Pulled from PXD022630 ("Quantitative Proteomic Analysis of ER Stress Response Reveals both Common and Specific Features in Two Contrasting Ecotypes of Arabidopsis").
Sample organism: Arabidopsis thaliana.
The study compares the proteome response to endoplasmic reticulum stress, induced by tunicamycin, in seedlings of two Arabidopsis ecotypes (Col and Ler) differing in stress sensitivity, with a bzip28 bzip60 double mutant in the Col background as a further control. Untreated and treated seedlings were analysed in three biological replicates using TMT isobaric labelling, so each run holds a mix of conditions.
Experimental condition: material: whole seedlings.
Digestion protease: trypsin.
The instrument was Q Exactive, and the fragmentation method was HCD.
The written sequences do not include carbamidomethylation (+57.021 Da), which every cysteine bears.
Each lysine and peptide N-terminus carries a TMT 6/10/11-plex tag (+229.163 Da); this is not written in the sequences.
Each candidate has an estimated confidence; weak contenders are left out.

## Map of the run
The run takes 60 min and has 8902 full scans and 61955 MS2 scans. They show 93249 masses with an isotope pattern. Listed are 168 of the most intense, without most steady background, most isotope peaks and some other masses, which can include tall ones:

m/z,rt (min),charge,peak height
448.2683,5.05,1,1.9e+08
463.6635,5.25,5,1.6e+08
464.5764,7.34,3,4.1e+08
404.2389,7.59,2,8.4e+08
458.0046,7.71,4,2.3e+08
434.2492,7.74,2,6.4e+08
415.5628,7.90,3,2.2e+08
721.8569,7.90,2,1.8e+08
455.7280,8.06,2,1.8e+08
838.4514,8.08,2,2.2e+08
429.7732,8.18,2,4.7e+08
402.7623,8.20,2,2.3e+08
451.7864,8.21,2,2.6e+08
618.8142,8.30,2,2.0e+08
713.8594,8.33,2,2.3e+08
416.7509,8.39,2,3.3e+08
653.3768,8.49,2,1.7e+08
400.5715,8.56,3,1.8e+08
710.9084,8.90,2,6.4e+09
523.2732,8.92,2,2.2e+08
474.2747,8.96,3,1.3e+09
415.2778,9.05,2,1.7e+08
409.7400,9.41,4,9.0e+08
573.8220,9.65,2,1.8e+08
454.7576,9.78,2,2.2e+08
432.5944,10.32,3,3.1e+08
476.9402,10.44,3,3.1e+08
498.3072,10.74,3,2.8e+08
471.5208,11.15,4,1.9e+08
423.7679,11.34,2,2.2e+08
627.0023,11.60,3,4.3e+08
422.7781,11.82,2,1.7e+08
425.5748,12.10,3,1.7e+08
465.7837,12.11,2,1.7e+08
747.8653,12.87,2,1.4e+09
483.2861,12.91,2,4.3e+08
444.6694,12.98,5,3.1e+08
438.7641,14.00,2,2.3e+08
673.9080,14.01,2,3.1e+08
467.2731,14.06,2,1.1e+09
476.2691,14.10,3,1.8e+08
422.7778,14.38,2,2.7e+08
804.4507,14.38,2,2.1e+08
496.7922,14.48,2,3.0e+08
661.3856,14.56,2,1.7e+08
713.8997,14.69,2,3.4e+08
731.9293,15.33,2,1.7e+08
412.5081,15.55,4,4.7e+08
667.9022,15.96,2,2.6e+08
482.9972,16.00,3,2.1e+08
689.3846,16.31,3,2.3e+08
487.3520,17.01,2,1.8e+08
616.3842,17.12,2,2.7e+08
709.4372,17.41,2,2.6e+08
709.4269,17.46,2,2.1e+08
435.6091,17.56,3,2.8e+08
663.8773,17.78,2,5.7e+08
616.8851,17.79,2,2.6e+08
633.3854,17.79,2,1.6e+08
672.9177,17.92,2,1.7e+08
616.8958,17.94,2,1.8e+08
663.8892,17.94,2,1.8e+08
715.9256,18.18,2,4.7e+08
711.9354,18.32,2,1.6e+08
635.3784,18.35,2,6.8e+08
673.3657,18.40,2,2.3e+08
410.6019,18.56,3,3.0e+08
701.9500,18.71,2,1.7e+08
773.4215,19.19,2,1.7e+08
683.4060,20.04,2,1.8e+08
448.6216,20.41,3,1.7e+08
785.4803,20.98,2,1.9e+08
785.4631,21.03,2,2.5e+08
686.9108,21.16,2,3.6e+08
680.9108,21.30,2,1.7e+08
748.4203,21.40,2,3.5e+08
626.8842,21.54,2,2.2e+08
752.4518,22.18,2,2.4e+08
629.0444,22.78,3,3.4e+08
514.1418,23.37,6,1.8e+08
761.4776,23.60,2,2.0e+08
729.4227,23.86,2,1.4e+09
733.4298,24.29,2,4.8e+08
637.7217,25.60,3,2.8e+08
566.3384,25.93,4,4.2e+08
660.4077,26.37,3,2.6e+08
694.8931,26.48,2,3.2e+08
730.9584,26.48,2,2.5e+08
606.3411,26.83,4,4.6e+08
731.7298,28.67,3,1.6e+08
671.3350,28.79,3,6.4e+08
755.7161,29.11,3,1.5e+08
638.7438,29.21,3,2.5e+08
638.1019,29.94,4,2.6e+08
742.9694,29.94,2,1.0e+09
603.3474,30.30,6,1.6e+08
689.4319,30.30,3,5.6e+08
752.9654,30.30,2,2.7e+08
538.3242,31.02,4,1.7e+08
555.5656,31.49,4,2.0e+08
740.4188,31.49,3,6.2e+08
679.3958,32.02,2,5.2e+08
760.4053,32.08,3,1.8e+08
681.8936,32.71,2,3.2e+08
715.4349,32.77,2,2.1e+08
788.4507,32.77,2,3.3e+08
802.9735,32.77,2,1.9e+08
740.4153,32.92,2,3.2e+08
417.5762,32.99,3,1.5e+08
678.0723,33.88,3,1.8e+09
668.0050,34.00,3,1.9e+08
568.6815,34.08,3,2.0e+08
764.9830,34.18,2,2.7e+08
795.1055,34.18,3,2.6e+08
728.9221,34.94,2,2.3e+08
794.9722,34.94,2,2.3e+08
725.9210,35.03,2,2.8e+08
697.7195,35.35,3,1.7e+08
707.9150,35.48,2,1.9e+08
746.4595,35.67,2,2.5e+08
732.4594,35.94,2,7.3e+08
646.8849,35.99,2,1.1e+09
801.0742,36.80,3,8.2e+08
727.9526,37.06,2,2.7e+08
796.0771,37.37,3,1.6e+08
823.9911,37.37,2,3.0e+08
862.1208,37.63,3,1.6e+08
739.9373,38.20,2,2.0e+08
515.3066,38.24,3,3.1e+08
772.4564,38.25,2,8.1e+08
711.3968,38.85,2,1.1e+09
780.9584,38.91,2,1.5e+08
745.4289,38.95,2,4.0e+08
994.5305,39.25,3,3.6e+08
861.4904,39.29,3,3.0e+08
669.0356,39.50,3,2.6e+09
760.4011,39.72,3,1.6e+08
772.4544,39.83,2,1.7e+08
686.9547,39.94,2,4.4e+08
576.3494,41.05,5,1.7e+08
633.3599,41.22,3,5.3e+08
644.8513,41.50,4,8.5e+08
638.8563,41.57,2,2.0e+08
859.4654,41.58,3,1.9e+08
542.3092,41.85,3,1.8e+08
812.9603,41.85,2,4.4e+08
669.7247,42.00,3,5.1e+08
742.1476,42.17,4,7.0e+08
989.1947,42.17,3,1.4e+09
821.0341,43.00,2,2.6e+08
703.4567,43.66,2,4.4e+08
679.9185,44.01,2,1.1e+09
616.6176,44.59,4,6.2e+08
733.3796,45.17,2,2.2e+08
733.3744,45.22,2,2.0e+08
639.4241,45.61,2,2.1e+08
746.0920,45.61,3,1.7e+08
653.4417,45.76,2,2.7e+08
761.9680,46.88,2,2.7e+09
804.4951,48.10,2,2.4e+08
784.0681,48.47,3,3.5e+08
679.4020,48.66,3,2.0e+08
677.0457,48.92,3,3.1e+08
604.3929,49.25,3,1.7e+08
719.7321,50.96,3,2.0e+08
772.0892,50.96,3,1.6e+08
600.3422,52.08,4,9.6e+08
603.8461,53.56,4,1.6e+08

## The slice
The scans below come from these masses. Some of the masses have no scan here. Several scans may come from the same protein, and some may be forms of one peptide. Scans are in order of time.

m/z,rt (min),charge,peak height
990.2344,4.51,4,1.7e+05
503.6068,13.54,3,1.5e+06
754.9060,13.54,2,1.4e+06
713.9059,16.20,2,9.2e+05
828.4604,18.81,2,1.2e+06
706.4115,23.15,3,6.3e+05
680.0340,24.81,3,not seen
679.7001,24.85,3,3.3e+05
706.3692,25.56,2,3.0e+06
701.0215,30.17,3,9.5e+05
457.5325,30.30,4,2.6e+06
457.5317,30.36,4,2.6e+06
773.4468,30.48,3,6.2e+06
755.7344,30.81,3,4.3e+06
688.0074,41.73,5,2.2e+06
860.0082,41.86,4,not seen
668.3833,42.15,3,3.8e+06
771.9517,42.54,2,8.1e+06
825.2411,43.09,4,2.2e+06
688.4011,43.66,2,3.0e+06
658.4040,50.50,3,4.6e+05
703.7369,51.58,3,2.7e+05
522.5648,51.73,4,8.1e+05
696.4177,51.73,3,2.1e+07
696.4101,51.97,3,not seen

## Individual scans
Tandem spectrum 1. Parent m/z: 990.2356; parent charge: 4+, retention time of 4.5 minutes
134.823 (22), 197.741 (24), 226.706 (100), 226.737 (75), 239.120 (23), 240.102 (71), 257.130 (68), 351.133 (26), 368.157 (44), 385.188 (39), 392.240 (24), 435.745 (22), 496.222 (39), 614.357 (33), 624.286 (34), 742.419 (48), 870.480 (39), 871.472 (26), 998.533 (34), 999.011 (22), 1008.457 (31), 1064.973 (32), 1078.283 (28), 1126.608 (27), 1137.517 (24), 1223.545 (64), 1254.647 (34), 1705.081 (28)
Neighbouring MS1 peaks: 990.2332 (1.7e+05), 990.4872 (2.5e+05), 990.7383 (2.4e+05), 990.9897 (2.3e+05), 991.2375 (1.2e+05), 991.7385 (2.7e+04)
Annotation:
1008.457  y9
1223.545  y11
614.357  b3
742.419  b4
870.480  b5
998.533  b6
1126.608  b7
1254.647  b8
496.222  y9-NH3^2
385.188  int QQQ
871.472  b5 isotope
Match: QQQQQQQQQQQQQQQQQQTVSQNTNSDQSSR (fairly confident)
Protein: Transcriptional corepressor SEUSS (SEU, Q8W234)

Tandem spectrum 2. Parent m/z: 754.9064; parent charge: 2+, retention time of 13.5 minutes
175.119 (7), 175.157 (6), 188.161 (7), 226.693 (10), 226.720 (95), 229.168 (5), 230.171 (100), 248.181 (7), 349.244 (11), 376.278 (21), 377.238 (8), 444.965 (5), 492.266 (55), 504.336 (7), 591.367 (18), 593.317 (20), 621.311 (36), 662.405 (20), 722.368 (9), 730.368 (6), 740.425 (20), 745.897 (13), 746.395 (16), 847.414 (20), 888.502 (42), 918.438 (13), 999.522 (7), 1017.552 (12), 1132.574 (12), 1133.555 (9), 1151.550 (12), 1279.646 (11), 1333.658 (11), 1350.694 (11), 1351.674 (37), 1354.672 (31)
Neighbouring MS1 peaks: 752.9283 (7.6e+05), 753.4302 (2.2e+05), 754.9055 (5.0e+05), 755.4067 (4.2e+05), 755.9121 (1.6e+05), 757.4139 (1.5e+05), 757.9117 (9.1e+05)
Annotation:
376.278  y1
504.336  y2
591.367  y3
662.405  y4
888.502  y6
1017.552  y7
1132.574  y8
377.238  b1
492.266  b2
621.311  b3
847.414  b5
918.438  b6
1133.555  b8
999.522  y7-H2O
349.244  a1
593.317  a3
745.897  precursor-H2O^2
746.395  precursor-NH3^2
230.171  tag ion
Match: FDEPEASQK (fairly confident)
Protein: La protein 1 (LA1, Q93ZV7)

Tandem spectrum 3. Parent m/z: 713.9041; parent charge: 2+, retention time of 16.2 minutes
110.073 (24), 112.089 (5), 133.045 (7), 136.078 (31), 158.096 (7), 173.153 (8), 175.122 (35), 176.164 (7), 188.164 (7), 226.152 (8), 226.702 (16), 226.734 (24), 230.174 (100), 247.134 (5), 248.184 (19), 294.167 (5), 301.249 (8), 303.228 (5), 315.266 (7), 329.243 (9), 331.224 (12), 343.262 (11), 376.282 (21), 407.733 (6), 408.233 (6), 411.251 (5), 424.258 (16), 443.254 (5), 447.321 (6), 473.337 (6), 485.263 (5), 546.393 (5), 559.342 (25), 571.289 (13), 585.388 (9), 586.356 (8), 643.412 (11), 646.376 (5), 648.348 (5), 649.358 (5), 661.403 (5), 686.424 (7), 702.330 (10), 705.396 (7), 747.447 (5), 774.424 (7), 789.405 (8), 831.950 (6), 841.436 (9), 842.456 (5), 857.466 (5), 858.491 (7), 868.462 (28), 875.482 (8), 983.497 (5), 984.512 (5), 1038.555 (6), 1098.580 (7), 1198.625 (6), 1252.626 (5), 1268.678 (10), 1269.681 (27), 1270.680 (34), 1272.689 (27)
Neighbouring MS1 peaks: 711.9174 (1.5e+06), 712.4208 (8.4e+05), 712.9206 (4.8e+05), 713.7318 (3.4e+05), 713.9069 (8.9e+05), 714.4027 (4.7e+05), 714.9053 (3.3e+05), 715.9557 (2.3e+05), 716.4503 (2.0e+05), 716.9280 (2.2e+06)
Annotation:
175.122  y1
868.462  y7
983.497  y8
331.224  b1
559.342  b3
646.376  b4
774.424  b5
875.482  b6
1038.555  b7
158.096  y1-NH3
857.466  b6-H2O
303.228  a1
705.396  precursor-NH3^2
112.089  imm. R-NH3
136.078  imm. Y
230.174  tag ion
984.512  y8 isotope
Match: TLDSQTYTLR (confident)
Protein: Ubiquitin-like domain-containing protein (C24_LOCUS23158, A0A5S9Y728)

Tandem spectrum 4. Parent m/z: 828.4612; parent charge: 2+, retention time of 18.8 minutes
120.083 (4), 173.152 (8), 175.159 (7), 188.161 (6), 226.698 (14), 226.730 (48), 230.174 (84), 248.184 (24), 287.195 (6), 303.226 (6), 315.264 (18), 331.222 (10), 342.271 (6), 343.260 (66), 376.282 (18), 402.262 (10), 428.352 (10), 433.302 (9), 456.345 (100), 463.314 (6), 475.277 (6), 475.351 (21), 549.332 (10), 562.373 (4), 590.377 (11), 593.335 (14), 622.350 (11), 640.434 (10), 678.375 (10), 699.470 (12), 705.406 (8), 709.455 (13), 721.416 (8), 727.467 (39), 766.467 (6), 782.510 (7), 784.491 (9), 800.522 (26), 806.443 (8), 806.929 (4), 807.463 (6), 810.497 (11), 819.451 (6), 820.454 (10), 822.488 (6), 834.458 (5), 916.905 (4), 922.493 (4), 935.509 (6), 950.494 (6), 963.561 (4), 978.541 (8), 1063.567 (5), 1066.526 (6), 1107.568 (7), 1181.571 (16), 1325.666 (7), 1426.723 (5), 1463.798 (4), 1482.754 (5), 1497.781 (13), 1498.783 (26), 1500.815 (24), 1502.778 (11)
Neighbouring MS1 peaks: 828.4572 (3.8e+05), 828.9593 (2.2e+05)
Annotation:
376.282  y1
475.351  y2
590.377  y3
705.406  y4
834.458  y5
935.509  y6
287.195  b1
475.277  b3
622.350  b4
721.416  b5
1066.526  b8
1181.571  b9
819.451  precursor-H2O^2
120.083  imm. F
230.174  tag ion
Match: GSTFVTEDDVK (fairly confident)
Protein: Cytochrome P450 83A1 (CYP83A1, P48421)

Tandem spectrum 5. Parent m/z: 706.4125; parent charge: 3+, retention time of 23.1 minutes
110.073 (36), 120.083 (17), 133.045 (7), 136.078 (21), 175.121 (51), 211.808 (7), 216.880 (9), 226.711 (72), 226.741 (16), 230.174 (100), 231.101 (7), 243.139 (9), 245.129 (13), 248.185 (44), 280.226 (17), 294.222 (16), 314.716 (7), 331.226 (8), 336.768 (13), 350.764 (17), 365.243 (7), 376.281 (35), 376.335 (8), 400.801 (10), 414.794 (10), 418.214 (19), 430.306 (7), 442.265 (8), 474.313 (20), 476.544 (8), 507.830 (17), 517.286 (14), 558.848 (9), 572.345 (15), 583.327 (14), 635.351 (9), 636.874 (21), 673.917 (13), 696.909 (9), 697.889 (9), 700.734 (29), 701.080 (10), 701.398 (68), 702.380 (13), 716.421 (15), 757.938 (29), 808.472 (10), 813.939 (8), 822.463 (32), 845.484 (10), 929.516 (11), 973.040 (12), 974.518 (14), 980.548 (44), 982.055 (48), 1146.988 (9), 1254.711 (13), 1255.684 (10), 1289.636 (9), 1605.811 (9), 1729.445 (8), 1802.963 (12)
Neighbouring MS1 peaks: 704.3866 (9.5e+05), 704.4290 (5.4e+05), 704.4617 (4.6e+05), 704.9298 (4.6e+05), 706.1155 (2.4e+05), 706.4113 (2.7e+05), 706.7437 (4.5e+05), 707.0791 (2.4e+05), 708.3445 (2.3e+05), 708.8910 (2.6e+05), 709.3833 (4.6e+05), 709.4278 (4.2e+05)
Annotation:
175.121  y1
474.313  y4
845.484  y7
974.518  y8
1289.636  y11
294.222  b1^2
350.764  b2^2
414.794  b3^2
507.830  b5^2
572.345  b6^2
636.874  b7^2
701.398  b8^2
757.938  b9^2
822.463  b10^2
245.129  y2-NH3
1254.711  b7-H2O
813.939  b10-NH3^2
700.734  precursor-NH3^3
230.174  tag ion
701.080  precursor-NH3^3 isotope
Match: KLQGEEEELEIVSR (confident)
Protein: Diphthine--ammonia ligase (At3g04480, F4J3Q1)

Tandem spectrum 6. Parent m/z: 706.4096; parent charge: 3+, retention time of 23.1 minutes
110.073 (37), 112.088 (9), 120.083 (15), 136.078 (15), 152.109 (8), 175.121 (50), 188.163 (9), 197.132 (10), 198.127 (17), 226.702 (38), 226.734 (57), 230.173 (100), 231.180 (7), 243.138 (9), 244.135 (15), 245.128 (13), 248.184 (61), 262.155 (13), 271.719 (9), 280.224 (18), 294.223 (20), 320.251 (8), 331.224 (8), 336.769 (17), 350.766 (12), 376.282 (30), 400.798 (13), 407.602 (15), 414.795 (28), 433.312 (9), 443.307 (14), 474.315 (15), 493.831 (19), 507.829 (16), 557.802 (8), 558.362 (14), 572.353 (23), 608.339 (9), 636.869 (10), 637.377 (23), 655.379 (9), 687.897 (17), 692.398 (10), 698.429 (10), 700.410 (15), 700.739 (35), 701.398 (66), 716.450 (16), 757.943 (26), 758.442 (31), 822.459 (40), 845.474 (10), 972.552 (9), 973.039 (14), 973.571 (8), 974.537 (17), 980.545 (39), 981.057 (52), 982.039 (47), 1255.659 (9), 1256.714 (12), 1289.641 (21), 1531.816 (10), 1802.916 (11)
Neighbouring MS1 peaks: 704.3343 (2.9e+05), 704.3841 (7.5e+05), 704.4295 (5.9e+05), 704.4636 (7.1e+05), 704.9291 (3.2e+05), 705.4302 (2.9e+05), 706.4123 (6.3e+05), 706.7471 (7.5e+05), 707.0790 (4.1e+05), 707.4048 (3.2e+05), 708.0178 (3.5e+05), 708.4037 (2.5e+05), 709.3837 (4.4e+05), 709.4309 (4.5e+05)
Same precursor as scan 5 and at about the same time. Recurring here: scan 5's b8^2, b9^2, b10^2, y1, y4, y7, y8 and y11.
Annotation:
175.121  y1
262.155  y2
474.315  y4
716.450  y6
845.474  y7
974.537  y8
1289.641  y11
294.223  b1^2
350.766  b2^2
414.795  b3^2
443.307  b4^2
507.829  b5^2
572.353  b6^2
636.869  b7^2
701.398  b8^2
757.943  b9^2
822.459  b10^2
245.128  y2-NH3
698.429  y6-H2O
692.398  b8-H2O^2
700.410  precursor-H2O^3
700.739  precursor-NH3^3
112.088  imm. R-NH3
230.173  tag ion
231.180  tag ion isotope
758.442  b9^2 isotope
Match: KLQGEEEELEIVSR (confident)
Protein: Diphthine--ammonia ligase (At3g04480, F4J3Q1)

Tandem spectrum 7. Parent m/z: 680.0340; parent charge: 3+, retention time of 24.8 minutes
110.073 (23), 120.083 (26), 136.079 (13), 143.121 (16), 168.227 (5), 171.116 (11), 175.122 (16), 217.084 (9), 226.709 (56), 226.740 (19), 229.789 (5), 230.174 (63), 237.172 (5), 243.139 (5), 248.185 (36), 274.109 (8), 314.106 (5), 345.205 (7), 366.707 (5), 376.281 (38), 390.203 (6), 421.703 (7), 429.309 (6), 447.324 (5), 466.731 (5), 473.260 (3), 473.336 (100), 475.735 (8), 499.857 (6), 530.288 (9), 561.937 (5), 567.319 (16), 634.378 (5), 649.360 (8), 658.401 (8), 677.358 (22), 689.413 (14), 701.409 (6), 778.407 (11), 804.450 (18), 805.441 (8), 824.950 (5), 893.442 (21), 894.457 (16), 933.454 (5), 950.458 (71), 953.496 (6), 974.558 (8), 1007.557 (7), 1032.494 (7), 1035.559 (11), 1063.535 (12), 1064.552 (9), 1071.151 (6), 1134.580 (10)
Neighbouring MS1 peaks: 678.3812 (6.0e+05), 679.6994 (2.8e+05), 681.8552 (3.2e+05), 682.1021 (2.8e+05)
Annotation:
376.281  y1
473.336  y2
237.172  y2^2
689.413  y4
804.450  y5
974.558  y7
345.205  b1
473.260  b2
530.288  b3
677.358  b4
778.407  b5
893.442  b6
950.458  b7
1063.535  b8
1134.580  b9
649.360  a4
1035.559  a8
143.121  int GI-CO
171.116  int GI
217.084  int TN[Deamidated]
274.109  int TN[Deamidated]G
120.083  imm. F
230.174  tag ion
805.441  y5 isotope
894.457  b6 isotope
1064.552  b8 isotope
Match: DQGFTN[Deamidated]GIAVDSEPK isolated at M+1 (fairly confident)
Protein: Vesicle-associated protein 2-2 (PVA22, B9DHD7)

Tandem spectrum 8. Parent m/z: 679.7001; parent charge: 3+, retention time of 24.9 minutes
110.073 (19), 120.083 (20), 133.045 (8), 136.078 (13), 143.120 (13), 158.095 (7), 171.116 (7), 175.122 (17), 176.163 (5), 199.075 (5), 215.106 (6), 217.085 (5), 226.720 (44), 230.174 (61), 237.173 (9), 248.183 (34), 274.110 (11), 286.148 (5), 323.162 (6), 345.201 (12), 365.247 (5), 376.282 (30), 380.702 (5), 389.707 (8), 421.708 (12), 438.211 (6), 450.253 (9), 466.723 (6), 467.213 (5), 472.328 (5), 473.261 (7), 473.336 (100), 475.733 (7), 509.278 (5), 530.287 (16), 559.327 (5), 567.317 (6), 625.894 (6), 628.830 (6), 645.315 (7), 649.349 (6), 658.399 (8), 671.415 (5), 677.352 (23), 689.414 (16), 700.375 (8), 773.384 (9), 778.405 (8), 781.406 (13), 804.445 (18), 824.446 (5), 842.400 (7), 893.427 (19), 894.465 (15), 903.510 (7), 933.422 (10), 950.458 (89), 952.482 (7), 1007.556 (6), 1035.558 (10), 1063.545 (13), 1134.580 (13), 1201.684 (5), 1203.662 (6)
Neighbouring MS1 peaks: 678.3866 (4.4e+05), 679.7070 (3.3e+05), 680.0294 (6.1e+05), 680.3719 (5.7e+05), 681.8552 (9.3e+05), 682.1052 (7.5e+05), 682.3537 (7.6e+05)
Annotation:
376.282  y1
473.336  y2
237.173  y2^2
689.414  y4
804.445  y5
903.510  y6
345.201  b1
473.261  b2
530.287  b3
677.352  b4
778.405  b5
893.427  b6
950.458  b7
1063.545  b8
1134.580  b9
671.415  y4-H2O
933.422  b7-NH3
1035.558  a8
143.120  int GI-CO
171.116  int GI
199.075  int TN[Deamidated]-H2O
215.106  int VD
217.085  int TN[Deamidated]
274.110  int TN[Deamidated]G
286.148  int N[Deamidated]GI
120.083  imm. F
230.174  tag ion
Match: DQGFTN[Deamidated]GIAVDSEPK (confident)
Protein: Vesicle-associated protein 2-2 (PVA22, B9DHD7)

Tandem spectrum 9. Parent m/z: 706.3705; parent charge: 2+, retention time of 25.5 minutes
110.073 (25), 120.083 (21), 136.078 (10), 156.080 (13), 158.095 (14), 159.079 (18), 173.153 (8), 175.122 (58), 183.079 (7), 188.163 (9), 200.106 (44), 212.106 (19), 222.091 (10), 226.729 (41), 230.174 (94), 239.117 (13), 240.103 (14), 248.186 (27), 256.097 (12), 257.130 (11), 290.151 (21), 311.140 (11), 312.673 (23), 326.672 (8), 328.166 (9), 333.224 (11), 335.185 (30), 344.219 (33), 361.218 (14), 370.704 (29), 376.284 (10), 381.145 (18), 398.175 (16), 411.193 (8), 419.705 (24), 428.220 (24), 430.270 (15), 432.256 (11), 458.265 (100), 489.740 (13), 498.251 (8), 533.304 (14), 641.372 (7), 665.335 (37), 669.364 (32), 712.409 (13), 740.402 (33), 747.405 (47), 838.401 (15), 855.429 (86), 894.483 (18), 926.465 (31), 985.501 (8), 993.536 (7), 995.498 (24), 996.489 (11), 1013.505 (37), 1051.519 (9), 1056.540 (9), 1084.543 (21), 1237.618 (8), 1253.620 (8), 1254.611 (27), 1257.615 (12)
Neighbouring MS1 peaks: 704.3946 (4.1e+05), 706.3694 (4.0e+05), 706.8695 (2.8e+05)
Annotation:
175.122  y1
290.151  y2
665.335  y5
1051.519  y9
361.218  b1
432.256  b2
533.304  b3
747.405  b5
894.483  b6
993.536  b7
1237.618  b9
158.095  y1-NH3
333.224  a1
120.083  imm. F
230.174  tag ion
Match: MATVDFVEDR (confident)
Protein: Vesicle-associated protein 2-2 (PVA22, B9DHD7)

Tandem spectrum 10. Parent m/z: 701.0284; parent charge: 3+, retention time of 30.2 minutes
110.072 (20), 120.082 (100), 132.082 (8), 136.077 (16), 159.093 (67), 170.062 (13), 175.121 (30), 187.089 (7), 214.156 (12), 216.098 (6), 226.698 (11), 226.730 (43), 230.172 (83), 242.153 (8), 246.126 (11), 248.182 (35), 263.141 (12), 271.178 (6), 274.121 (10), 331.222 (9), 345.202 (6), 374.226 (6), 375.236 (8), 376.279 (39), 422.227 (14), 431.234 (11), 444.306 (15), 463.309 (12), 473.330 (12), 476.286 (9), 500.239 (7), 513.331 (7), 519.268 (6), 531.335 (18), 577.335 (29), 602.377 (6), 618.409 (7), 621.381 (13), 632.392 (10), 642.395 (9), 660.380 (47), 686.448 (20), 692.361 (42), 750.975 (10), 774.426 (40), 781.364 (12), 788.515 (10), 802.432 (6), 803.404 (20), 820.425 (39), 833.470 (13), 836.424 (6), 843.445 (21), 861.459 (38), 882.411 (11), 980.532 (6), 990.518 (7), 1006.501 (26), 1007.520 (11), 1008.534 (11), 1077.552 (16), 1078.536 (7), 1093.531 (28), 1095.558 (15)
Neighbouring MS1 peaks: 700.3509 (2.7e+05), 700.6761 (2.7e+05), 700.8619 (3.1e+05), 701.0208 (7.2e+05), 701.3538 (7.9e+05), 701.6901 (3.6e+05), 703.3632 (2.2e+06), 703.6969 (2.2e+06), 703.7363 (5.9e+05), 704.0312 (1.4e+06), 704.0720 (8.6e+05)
Annotation:
175.121  y1
375.236  y3
476.286  y4
577.335  y5
692.361  y6
820.425  y7
1006.501  y8
1093.531  y9
331.222  b1
444.306  b2
531.335  b3
660.380  b4
774.426  b5
861.459  b6
1008.534  b7
1095.558  b8
271.178  y2-NH3
803.404  y7-NH3
513.331  b3-H2O
843.445  b6-H2O
990.518  b7-H2O
1077.552  b8-H2O
1078.536  b8-NH3
632.392  a4
833.470  a6
980.532  a7
246.126  int SW-CO
274.121  int SW
120.082  imm. F
159.093  imm. W
230.172  tag ion
1007.520  y8 isotope
Match: TLSENSFSWQDTTSLR (confident)
Protein: Diphthine--ammonia ligase (At3g04480, F4J3Q1)
Further peaks fit a co-eluting peptide: SSDFDTLTSNIASASK/3 at m/z 701.38, with y1 376.279, y2 463.309, b3 519.268, y4 621.381, b5 781.364, b6 882.411

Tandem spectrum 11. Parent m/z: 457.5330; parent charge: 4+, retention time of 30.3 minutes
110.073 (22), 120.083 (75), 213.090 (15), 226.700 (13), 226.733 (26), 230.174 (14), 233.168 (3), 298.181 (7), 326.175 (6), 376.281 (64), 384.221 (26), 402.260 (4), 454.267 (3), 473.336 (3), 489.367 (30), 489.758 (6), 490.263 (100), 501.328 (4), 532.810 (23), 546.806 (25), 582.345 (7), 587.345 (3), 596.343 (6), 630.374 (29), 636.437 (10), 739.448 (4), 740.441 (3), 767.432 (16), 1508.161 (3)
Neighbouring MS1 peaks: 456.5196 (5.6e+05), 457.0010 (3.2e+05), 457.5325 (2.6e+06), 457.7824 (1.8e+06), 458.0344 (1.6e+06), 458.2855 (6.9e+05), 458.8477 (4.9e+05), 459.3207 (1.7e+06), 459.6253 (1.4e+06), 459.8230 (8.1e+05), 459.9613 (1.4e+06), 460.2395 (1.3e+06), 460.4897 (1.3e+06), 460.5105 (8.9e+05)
Annotation:
376.281  y1
489.367  y2
636.437  y3
402.260  b2
501.328  b3
630.374  b4
767.432  b5
384.221  b5^2
490.263  b7^2
546.806  b8^2
596.343  b9^2
740.441  y11-NH3^2
473.336  a3
739.448  a5
213.090  int PD
326.175  int PDI
110.073  imm. H
120.083  imm. F
230.174  tag ion
Match: TAVEHPDIVFLK (confident)
Protein: Thioredoxin-like 2-2, chloroplastic (At4g29670, Q8LCT3)

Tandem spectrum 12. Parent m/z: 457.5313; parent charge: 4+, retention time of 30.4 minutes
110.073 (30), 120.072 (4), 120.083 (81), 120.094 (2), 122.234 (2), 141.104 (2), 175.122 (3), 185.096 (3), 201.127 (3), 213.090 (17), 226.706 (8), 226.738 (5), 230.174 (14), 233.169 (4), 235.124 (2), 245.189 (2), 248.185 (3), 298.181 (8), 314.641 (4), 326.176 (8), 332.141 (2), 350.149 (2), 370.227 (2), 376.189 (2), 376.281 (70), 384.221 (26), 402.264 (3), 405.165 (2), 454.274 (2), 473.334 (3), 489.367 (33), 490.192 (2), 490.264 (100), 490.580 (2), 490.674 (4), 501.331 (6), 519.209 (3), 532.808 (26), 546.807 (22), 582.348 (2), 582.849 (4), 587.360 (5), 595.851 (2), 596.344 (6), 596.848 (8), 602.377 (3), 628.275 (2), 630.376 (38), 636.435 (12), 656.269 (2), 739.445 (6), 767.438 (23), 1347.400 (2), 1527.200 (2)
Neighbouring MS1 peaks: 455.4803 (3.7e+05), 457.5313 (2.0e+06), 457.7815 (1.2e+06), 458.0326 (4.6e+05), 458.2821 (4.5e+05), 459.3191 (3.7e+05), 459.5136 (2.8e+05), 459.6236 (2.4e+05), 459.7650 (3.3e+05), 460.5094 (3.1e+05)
Same precursor as scan 11 and at about the same time. Shared peaks include that scan's b5, b5^2, b7^2, b8^2, b9^2, y1, y2 and y3.
Annotation:
376.281  y1
489.367  y2
245.189  y2^2
636.435  y3
402.264  b2
501.331  b3
630.376  b4
767.438  b5
384.221  b5^2
490.264  b7^2
546.807  b8^2
596.344  b9^2
473.334  a3
602.377  a4
739.445  a5
185.096  int PD-CO
213.090  int PD
235.124  int HP
326.176  int PDI
350.149  int HPD
110.073  imm. H
120.083  imm. F
230.174  tag ion
596.848  b9^2 isotope
Match: TAVEHPDIVFLK (confident)
Protein: Thioredoxin-like 2-2, chloroplastic (At4g29670, Q8LCT3)

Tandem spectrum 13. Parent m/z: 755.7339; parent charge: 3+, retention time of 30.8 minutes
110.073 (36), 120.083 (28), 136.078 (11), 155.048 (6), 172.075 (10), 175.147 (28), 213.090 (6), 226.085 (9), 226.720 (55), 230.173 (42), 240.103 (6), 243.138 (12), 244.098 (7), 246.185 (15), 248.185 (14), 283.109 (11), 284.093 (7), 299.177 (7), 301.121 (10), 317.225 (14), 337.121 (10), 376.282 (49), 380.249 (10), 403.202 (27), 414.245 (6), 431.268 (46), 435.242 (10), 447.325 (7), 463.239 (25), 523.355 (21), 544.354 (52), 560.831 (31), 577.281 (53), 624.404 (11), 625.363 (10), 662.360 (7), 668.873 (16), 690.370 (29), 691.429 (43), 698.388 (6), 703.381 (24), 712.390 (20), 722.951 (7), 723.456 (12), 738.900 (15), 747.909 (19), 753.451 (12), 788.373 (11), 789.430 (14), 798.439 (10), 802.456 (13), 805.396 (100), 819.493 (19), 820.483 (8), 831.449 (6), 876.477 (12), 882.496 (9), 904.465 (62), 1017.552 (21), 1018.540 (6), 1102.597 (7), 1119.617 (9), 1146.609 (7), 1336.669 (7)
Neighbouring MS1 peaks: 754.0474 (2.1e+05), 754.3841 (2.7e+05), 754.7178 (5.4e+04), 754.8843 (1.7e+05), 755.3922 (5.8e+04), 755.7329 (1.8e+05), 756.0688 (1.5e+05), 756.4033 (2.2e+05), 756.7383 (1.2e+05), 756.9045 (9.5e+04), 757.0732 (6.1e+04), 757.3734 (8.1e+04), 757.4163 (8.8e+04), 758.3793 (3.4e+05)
Annotation: none made
Match: no reliable match

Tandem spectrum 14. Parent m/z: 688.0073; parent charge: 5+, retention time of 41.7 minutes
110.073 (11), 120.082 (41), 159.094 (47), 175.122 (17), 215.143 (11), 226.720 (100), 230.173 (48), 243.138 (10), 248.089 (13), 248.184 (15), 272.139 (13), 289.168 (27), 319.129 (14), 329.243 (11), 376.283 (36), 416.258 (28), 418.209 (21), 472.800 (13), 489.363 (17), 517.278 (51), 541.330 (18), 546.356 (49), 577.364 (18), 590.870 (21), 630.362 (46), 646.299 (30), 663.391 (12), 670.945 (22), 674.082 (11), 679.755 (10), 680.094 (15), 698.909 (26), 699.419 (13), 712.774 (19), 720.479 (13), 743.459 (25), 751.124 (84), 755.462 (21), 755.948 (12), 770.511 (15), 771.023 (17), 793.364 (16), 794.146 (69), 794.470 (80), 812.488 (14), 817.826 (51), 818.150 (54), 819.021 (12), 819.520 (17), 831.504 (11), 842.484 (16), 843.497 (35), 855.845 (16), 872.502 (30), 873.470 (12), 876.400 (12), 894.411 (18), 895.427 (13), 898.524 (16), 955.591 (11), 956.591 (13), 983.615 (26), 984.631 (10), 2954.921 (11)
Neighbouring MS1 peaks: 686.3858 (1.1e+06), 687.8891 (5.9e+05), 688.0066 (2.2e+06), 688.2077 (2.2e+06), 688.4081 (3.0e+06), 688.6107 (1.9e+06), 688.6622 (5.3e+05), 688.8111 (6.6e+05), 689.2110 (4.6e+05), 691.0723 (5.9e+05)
Annotation:
175.122  y1
289.168  y2
418.209  y3
517.278  y4
630.362  y5
743.459  y6
872.502  y7
831.504  b3
416.258  b3^2
472.800  b4^2
541.330  b5^2
590.870  b6^2
819.021  b8^2
546.356  b8^3
679.755  b12^3
712.774  b13^3
751.124  b14^3
794.146  b15^3
817.826  b16^3
898.524  b18^3
272.139  y2-NH3
215.143  int LE-CO
243.138  int LE
110.073  imm. H
230.173  tag ion
680.094  b12^3 isotope
794.470  b15^3 isotope
818.150  b16^3 isotope
819.520  b8^2 isotope
Match: KEDLHVVKPTTTVDEALELLVENR (confident)
Protein: CBS domain-containing protein CBSX1, chloroplastic (CBSX1, O23193)

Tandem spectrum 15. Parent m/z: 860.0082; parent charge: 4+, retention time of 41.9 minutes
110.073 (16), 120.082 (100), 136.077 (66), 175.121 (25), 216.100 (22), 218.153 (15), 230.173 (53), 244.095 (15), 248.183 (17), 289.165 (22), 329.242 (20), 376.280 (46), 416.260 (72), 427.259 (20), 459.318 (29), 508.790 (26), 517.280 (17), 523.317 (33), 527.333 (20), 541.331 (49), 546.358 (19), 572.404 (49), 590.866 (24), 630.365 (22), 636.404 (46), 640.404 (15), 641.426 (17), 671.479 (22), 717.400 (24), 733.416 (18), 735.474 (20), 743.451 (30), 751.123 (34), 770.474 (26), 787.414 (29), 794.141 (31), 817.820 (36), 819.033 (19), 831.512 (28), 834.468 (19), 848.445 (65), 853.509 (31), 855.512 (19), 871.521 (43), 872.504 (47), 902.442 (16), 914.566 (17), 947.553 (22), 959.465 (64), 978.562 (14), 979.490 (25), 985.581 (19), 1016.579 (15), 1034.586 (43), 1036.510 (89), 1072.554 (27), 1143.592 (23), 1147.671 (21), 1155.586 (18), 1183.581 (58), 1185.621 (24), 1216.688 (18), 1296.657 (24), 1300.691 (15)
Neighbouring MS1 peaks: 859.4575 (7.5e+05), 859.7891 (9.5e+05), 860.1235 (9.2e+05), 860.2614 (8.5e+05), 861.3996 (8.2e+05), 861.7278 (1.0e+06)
Annotation:
175.121  y1
289.165  y2
517.280  y4
630.365  y5
743.451  y6
985.581  y8
1300.691  y11
831.512  b3
416.260  b3^2
541.331  b5^2
590.866  b6^2
640.404  b7^2
819.033  b8^2
546.358  b8^3
751.123  b14^3
794.141  b15^3
817.820  b16^3
855.512  b17^3
427.259  int ALEL
110.073  imm. H
230.173  tag ion
Match: KEDLHVVKPTTTVDEALELLVENR isolated at M+1 (confident)
Protein: CBS domain-containing protein CBSX1, chloroplastic (CBSX1, O23193)

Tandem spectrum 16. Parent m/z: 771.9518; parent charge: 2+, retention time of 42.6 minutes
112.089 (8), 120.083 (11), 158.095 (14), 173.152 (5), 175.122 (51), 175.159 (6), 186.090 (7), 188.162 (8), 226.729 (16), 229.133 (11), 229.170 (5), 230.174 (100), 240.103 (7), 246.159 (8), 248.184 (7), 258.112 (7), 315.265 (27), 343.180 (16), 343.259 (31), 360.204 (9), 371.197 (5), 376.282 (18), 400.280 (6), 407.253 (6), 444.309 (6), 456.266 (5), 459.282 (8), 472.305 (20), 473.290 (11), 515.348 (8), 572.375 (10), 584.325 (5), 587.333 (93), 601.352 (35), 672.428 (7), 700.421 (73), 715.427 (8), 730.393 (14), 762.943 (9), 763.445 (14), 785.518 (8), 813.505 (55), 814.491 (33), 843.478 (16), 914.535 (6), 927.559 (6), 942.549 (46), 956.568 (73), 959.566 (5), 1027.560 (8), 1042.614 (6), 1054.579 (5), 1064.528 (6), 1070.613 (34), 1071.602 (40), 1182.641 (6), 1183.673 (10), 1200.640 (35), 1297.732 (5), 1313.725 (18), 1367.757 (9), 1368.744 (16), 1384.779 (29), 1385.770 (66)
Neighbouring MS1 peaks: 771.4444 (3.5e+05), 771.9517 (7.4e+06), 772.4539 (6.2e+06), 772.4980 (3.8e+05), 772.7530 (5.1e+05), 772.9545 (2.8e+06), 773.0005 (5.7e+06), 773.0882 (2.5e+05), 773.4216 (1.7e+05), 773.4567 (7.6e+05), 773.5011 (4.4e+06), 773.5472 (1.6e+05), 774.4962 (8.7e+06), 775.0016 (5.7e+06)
Annotation:
175.122  y1
246.159  y2
360.204  y3
473.290  y4
601.352  y5
730.393  y6
843.478  y7
956.568  y8
1071.602  y9
1200.640  y10
343.259  b1
472.305  b2
587.333  b3
700.421  b4
813.505  b5
942.549  b6
1070.613  b7
1297.732  b9
158.095  y1-NH3
229.133  y2-NH3
343.180  y3-NH3
456.266  y4-NH3
584.325  y5-NH3
1054.579  y9-NH3
1182.641  y10-H2O
315.265  a1
444.309  a2
672.428  a4
785.518  a5
1042.614  a7
762.943  precursor-H2O^2
763.445  precursor-NH3^2
186.090  int NA
240.103  int EQ-H2O
258.112  int EQ
371.197  int IEQ
112.089  imm. R-NH3
230.174  tag ion
Match: LEDLIEQLNAR (confident)
Protein: La protein 1 (LA1, Q93ZV7)

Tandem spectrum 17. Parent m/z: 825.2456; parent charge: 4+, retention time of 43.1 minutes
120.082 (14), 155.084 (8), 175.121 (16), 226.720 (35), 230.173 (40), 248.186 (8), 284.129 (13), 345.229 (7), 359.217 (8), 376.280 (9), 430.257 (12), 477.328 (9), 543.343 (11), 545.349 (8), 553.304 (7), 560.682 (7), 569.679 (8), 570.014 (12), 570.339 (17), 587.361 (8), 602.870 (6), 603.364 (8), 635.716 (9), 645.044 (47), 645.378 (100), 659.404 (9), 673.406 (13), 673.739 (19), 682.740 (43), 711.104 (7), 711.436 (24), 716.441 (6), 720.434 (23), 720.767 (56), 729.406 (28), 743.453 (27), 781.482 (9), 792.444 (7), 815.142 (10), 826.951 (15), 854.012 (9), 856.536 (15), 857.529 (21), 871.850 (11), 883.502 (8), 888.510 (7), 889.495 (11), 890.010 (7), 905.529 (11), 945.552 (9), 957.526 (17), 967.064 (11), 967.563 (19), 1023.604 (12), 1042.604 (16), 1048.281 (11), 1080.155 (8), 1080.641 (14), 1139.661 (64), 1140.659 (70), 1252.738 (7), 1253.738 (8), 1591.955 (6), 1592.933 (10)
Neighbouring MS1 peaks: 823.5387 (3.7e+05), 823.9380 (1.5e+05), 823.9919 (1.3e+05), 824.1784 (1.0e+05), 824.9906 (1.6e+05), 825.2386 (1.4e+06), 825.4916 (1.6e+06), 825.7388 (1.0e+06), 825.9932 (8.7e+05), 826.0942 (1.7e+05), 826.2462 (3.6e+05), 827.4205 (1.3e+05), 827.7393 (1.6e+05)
Annotation: none made
Match: no reliable match

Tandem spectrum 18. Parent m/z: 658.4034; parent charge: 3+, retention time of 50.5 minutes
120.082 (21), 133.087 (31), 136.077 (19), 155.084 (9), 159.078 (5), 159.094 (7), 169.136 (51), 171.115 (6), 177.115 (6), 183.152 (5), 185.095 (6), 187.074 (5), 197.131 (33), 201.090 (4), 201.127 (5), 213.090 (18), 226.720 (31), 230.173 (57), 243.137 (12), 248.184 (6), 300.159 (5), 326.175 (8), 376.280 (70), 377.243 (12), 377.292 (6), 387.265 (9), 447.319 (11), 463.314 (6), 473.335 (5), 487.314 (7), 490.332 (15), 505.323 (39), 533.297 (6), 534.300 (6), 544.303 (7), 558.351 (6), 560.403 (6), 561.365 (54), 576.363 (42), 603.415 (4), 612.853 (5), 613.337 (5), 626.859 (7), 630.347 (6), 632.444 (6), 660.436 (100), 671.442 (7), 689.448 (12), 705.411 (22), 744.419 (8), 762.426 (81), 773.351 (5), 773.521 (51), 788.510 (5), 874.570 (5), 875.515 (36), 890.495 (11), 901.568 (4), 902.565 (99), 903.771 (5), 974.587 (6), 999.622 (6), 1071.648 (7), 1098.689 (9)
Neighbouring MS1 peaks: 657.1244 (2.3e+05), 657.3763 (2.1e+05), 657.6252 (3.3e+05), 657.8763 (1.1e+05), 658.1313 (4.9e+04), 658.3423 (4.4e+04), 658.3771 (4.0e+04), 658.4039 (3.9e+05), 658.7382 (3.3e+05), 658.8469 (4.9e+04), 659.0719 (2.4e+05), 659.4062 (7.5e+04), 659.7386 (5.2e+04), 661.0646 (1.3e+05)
Annotation:
376.280  y1
505.323  y2
576.363  y3
705.411  y4
762.426  y5
875.515  y6
974.587  y7
1071.648  y8
377.243  b1
490.332  b2
561.365  b3
660.436  b4
773.521  b5
902.565  b6
999.622  b7
1098.689  b8
487.314  y2-H2O
558.351  y3-H2O
744.419  y5-H2O
632.444  a4
874.570  a6
159.078  int GE-CO
169.136  int PV-CO
171.115  int AV
187.074  int GE
197.131  int PV
201.090  int EA
243.137  int LE
300.159  int IGE
326.175  int EPV
120.082  imm. F
230.173  tag ion
Match: FIAVLEPVIGEAEK (confident)
Protein: La protein 1 (LA1, Q93ZV7)

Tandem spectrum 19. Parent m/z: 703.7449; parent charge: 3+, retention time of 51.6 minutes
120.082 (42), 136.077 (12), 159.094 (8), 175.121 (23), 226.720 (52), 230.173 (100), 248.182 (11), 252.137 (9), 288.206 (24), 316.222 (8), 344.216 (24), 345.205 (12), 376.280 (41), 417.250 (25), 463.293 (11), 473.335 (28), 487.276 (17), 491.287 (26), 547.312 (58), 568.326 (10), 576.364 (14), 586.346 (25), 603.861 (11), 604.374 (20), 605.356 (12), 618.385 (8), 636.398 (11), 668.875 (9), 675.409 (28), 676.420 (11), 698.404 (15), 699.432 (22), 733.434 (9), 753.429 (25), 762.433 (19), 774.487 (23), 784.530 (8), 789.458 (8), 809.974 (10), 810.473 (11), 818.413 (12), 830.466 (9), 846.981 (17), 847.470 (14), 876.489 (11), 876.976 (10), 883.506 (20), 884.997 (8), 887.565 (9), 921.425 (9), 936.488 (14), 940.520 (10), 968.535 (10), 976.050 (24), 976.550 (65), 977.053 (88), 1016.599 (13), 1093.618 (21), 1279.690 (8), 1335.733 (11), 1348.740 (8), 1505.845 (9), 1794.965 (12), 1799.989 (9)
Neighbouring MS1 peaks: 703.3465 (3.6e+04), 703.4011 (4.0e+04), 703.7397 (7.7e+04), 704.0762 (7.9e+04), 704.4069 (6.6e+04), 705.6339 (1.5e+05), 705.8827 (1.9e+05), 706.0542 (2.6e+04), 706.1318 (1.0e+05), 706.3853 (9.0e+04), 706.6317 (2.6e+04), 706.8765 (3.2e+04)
Annotation: none made
Match: unassigned

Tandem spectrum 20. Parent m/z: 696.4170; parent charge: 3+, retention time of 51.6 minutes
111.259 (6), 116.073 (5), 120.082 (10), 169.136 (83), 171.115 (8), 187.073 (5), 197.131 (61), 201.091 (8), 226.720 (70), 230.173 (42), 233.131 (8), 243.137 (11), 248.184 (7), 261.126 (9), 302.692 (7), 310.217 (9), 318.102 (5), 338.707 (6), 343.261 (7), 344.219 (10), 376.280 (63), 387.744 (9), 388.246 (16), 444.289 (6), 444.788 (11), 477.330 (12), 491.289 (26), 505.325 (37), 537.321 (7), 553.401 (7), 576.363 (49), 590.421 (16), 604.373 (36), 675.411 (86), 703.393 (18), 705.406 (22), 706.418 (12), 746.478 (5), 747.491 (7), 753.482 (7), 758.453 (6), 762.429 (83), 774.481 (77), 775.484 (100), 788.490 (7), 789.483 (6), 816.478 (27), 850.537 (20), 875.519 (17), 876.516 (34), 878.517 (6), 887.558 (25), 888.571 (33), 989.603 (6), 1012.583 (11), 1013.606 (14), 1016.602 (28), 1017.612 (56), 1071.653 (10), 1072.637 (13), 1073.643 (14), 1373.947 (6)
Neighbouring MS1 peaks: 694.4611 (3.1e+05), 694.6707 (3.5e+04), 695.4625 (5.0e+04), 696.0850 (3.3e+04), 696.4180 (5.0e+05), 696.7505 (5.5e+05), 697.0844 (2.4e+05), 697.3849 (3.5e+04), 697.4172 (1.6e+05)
Relative to scan 18, the neutral mass is about 114.04 Da heavier. Recurring here: that scan's y1, y2, y3, y4, y5 and y6. Shifted by that mass: that scan's b1 to 491.289 (b2 here), b2 to 604.373 (b3 here), b3 to 675.411 (b4 here), b4 to 774.481 (b5 here), b5 to 887.558 (b6 here).
Annotation:
376.280  y1
505.325  y2
576.363  y3
705.406  y4
762.429  y5
875.519  y6
344.219  b1
491.289  b2
604.373  b3
675.411  b4
774.481  b5
887.558  b6
1016.602  b7
746.478  a5
169.136  int PV-CO
171.115  int AV
187.073  int GE
197.131  int PV
201.091  int EA
243.137  int LE
310.217  int PVI
120.082  imm. F
230.173  tag ion
706.418  y4 isotope
Match: NFIAVLEPVIGEAEK (confident)
Protein: La protein 1 (LA1, Q93ZV7)

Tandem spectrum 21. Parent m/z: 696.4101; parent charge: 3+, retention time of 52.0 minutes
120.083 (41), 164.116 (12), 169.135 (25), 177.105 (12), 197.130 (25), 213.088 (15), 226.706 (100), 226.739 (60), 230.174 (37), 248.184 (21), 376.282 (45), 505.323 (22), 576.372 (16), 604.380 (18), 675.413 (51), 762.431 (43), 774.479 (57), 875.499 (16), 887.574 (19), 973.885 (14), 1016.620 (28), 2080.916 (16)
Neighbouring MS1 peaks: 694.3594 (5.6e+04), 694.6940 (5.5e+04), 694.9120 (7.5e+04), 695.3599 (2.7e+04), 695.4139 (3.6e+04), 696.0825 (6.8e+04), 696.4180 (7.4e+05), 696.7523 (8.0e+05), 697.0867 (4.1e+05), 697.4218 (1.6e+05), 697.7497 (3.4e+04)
The same precursor as scan 20 and at about the same time. Recurring here: scan 20's b5, b6, b7, y1, y2, y3, y5 and y6.
Annotation:
376.282  y1
505.323  y2
576.372  y3
762.431  y5
875.499  y6
604.380  b3
675.413  b4
774.479  b5
887.574  b6
1016.620  b7
169.135  int PV-CO
197.130  int PV
120.083  imm. F
230.174  tag ion
Match: NFIAVLEPVIGEAEK (fairly confident)
Protein: La protein 1 (LA1, Q93ZV7)

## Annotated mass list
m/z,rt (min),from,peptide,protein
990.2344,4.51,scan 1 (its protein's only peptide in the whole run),QQQQQQQQQQQQQQQQQQTVSQNTNSDQSSR,SEU (rests on one peptide)
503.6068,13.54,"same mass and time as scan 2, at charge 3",FDEPEASQK,LA1
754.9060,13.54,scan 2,FDEPEASQK,LA1
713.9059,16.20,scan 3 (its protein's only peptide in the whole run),TLDSQTYTLR,Ubiquitin-like domain-containing protein (A0A5S9Y728) (rests on one peptide)
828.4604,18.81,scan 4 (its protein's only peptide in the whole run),GSTFVTEDDVK,CYP83A1 (rests on one peptide)
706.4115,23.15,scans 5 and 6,KLQGEEEELEIVSR,Diphthine--ammonia ligase (F4J3Q1)
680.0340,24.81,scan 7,DQGFTN[Deamidated]GIAVDSEPK isolated at M+1,PVA22
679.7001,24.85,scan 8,DQGFTN[Deamidated]GIAVDSEPK,PVA22
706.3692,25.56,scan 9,MATVDFVEDR,PVA22
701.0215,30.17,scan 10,TLSENSFSWQDTTSLR,Diphthine--ammonia ligase (F4J3Q1)
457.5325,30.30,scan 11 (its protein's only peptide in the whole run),TAVEHPDIVFLK,At4g29670 (rests on one peptide)
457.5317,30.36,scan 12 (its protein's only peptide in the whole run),TAVEHPDIVFLK,At4g29670 (rests on one peptide)
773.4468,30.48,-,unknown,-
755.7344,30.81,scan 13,unknown,-
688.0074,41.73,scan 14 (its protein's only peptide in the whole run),KEDLHVVKPTTTVDEALELLVENR,CBSX1 (rests on one peptide)
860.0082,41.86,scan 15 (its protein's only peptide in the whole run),KEDLHVVKPTTTVDEALELLVENR isolated at M+1,CBSX1 (rests on one peptide)
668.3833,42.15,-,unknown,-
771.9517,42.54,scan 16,LEDLIEQLNAR,LA1
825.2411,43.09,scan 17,unknown,-
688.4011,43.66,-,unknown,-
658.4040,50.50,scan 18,FIAVLEPVIGEAEK,LA1
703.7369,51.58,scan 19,unknown,-
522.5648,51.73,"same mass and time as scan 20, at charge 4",NFIAVLEPVIGEAEK,LA1
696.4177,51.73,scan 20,NFIAVLEPVIGEAEK,LA1
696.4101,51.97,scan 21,NFIAVLEPVIGEAEK,LA1

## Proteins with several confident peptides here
- Scans 2, 16, 18, 20 and 21: 4 peptides of La protein 1 (LA1, Q93ZV7). These scans cover residues 106-116, 345-353 and 370-384 of its 433 residues.
- Scans 5, 6 and 10: 2 peptides of Diphthine--ammonia ligase (At3g04480, F4J3Q1). These scans cover residues 611-624 and 633-648 of its 718 residues.
- Scans 7, 8 and 9: 2 peptides of Vesicle-associated protein 2-2 (PVA22, B9DHD7). These scans cover residues 196-205 and 263-277 of its 386 residues.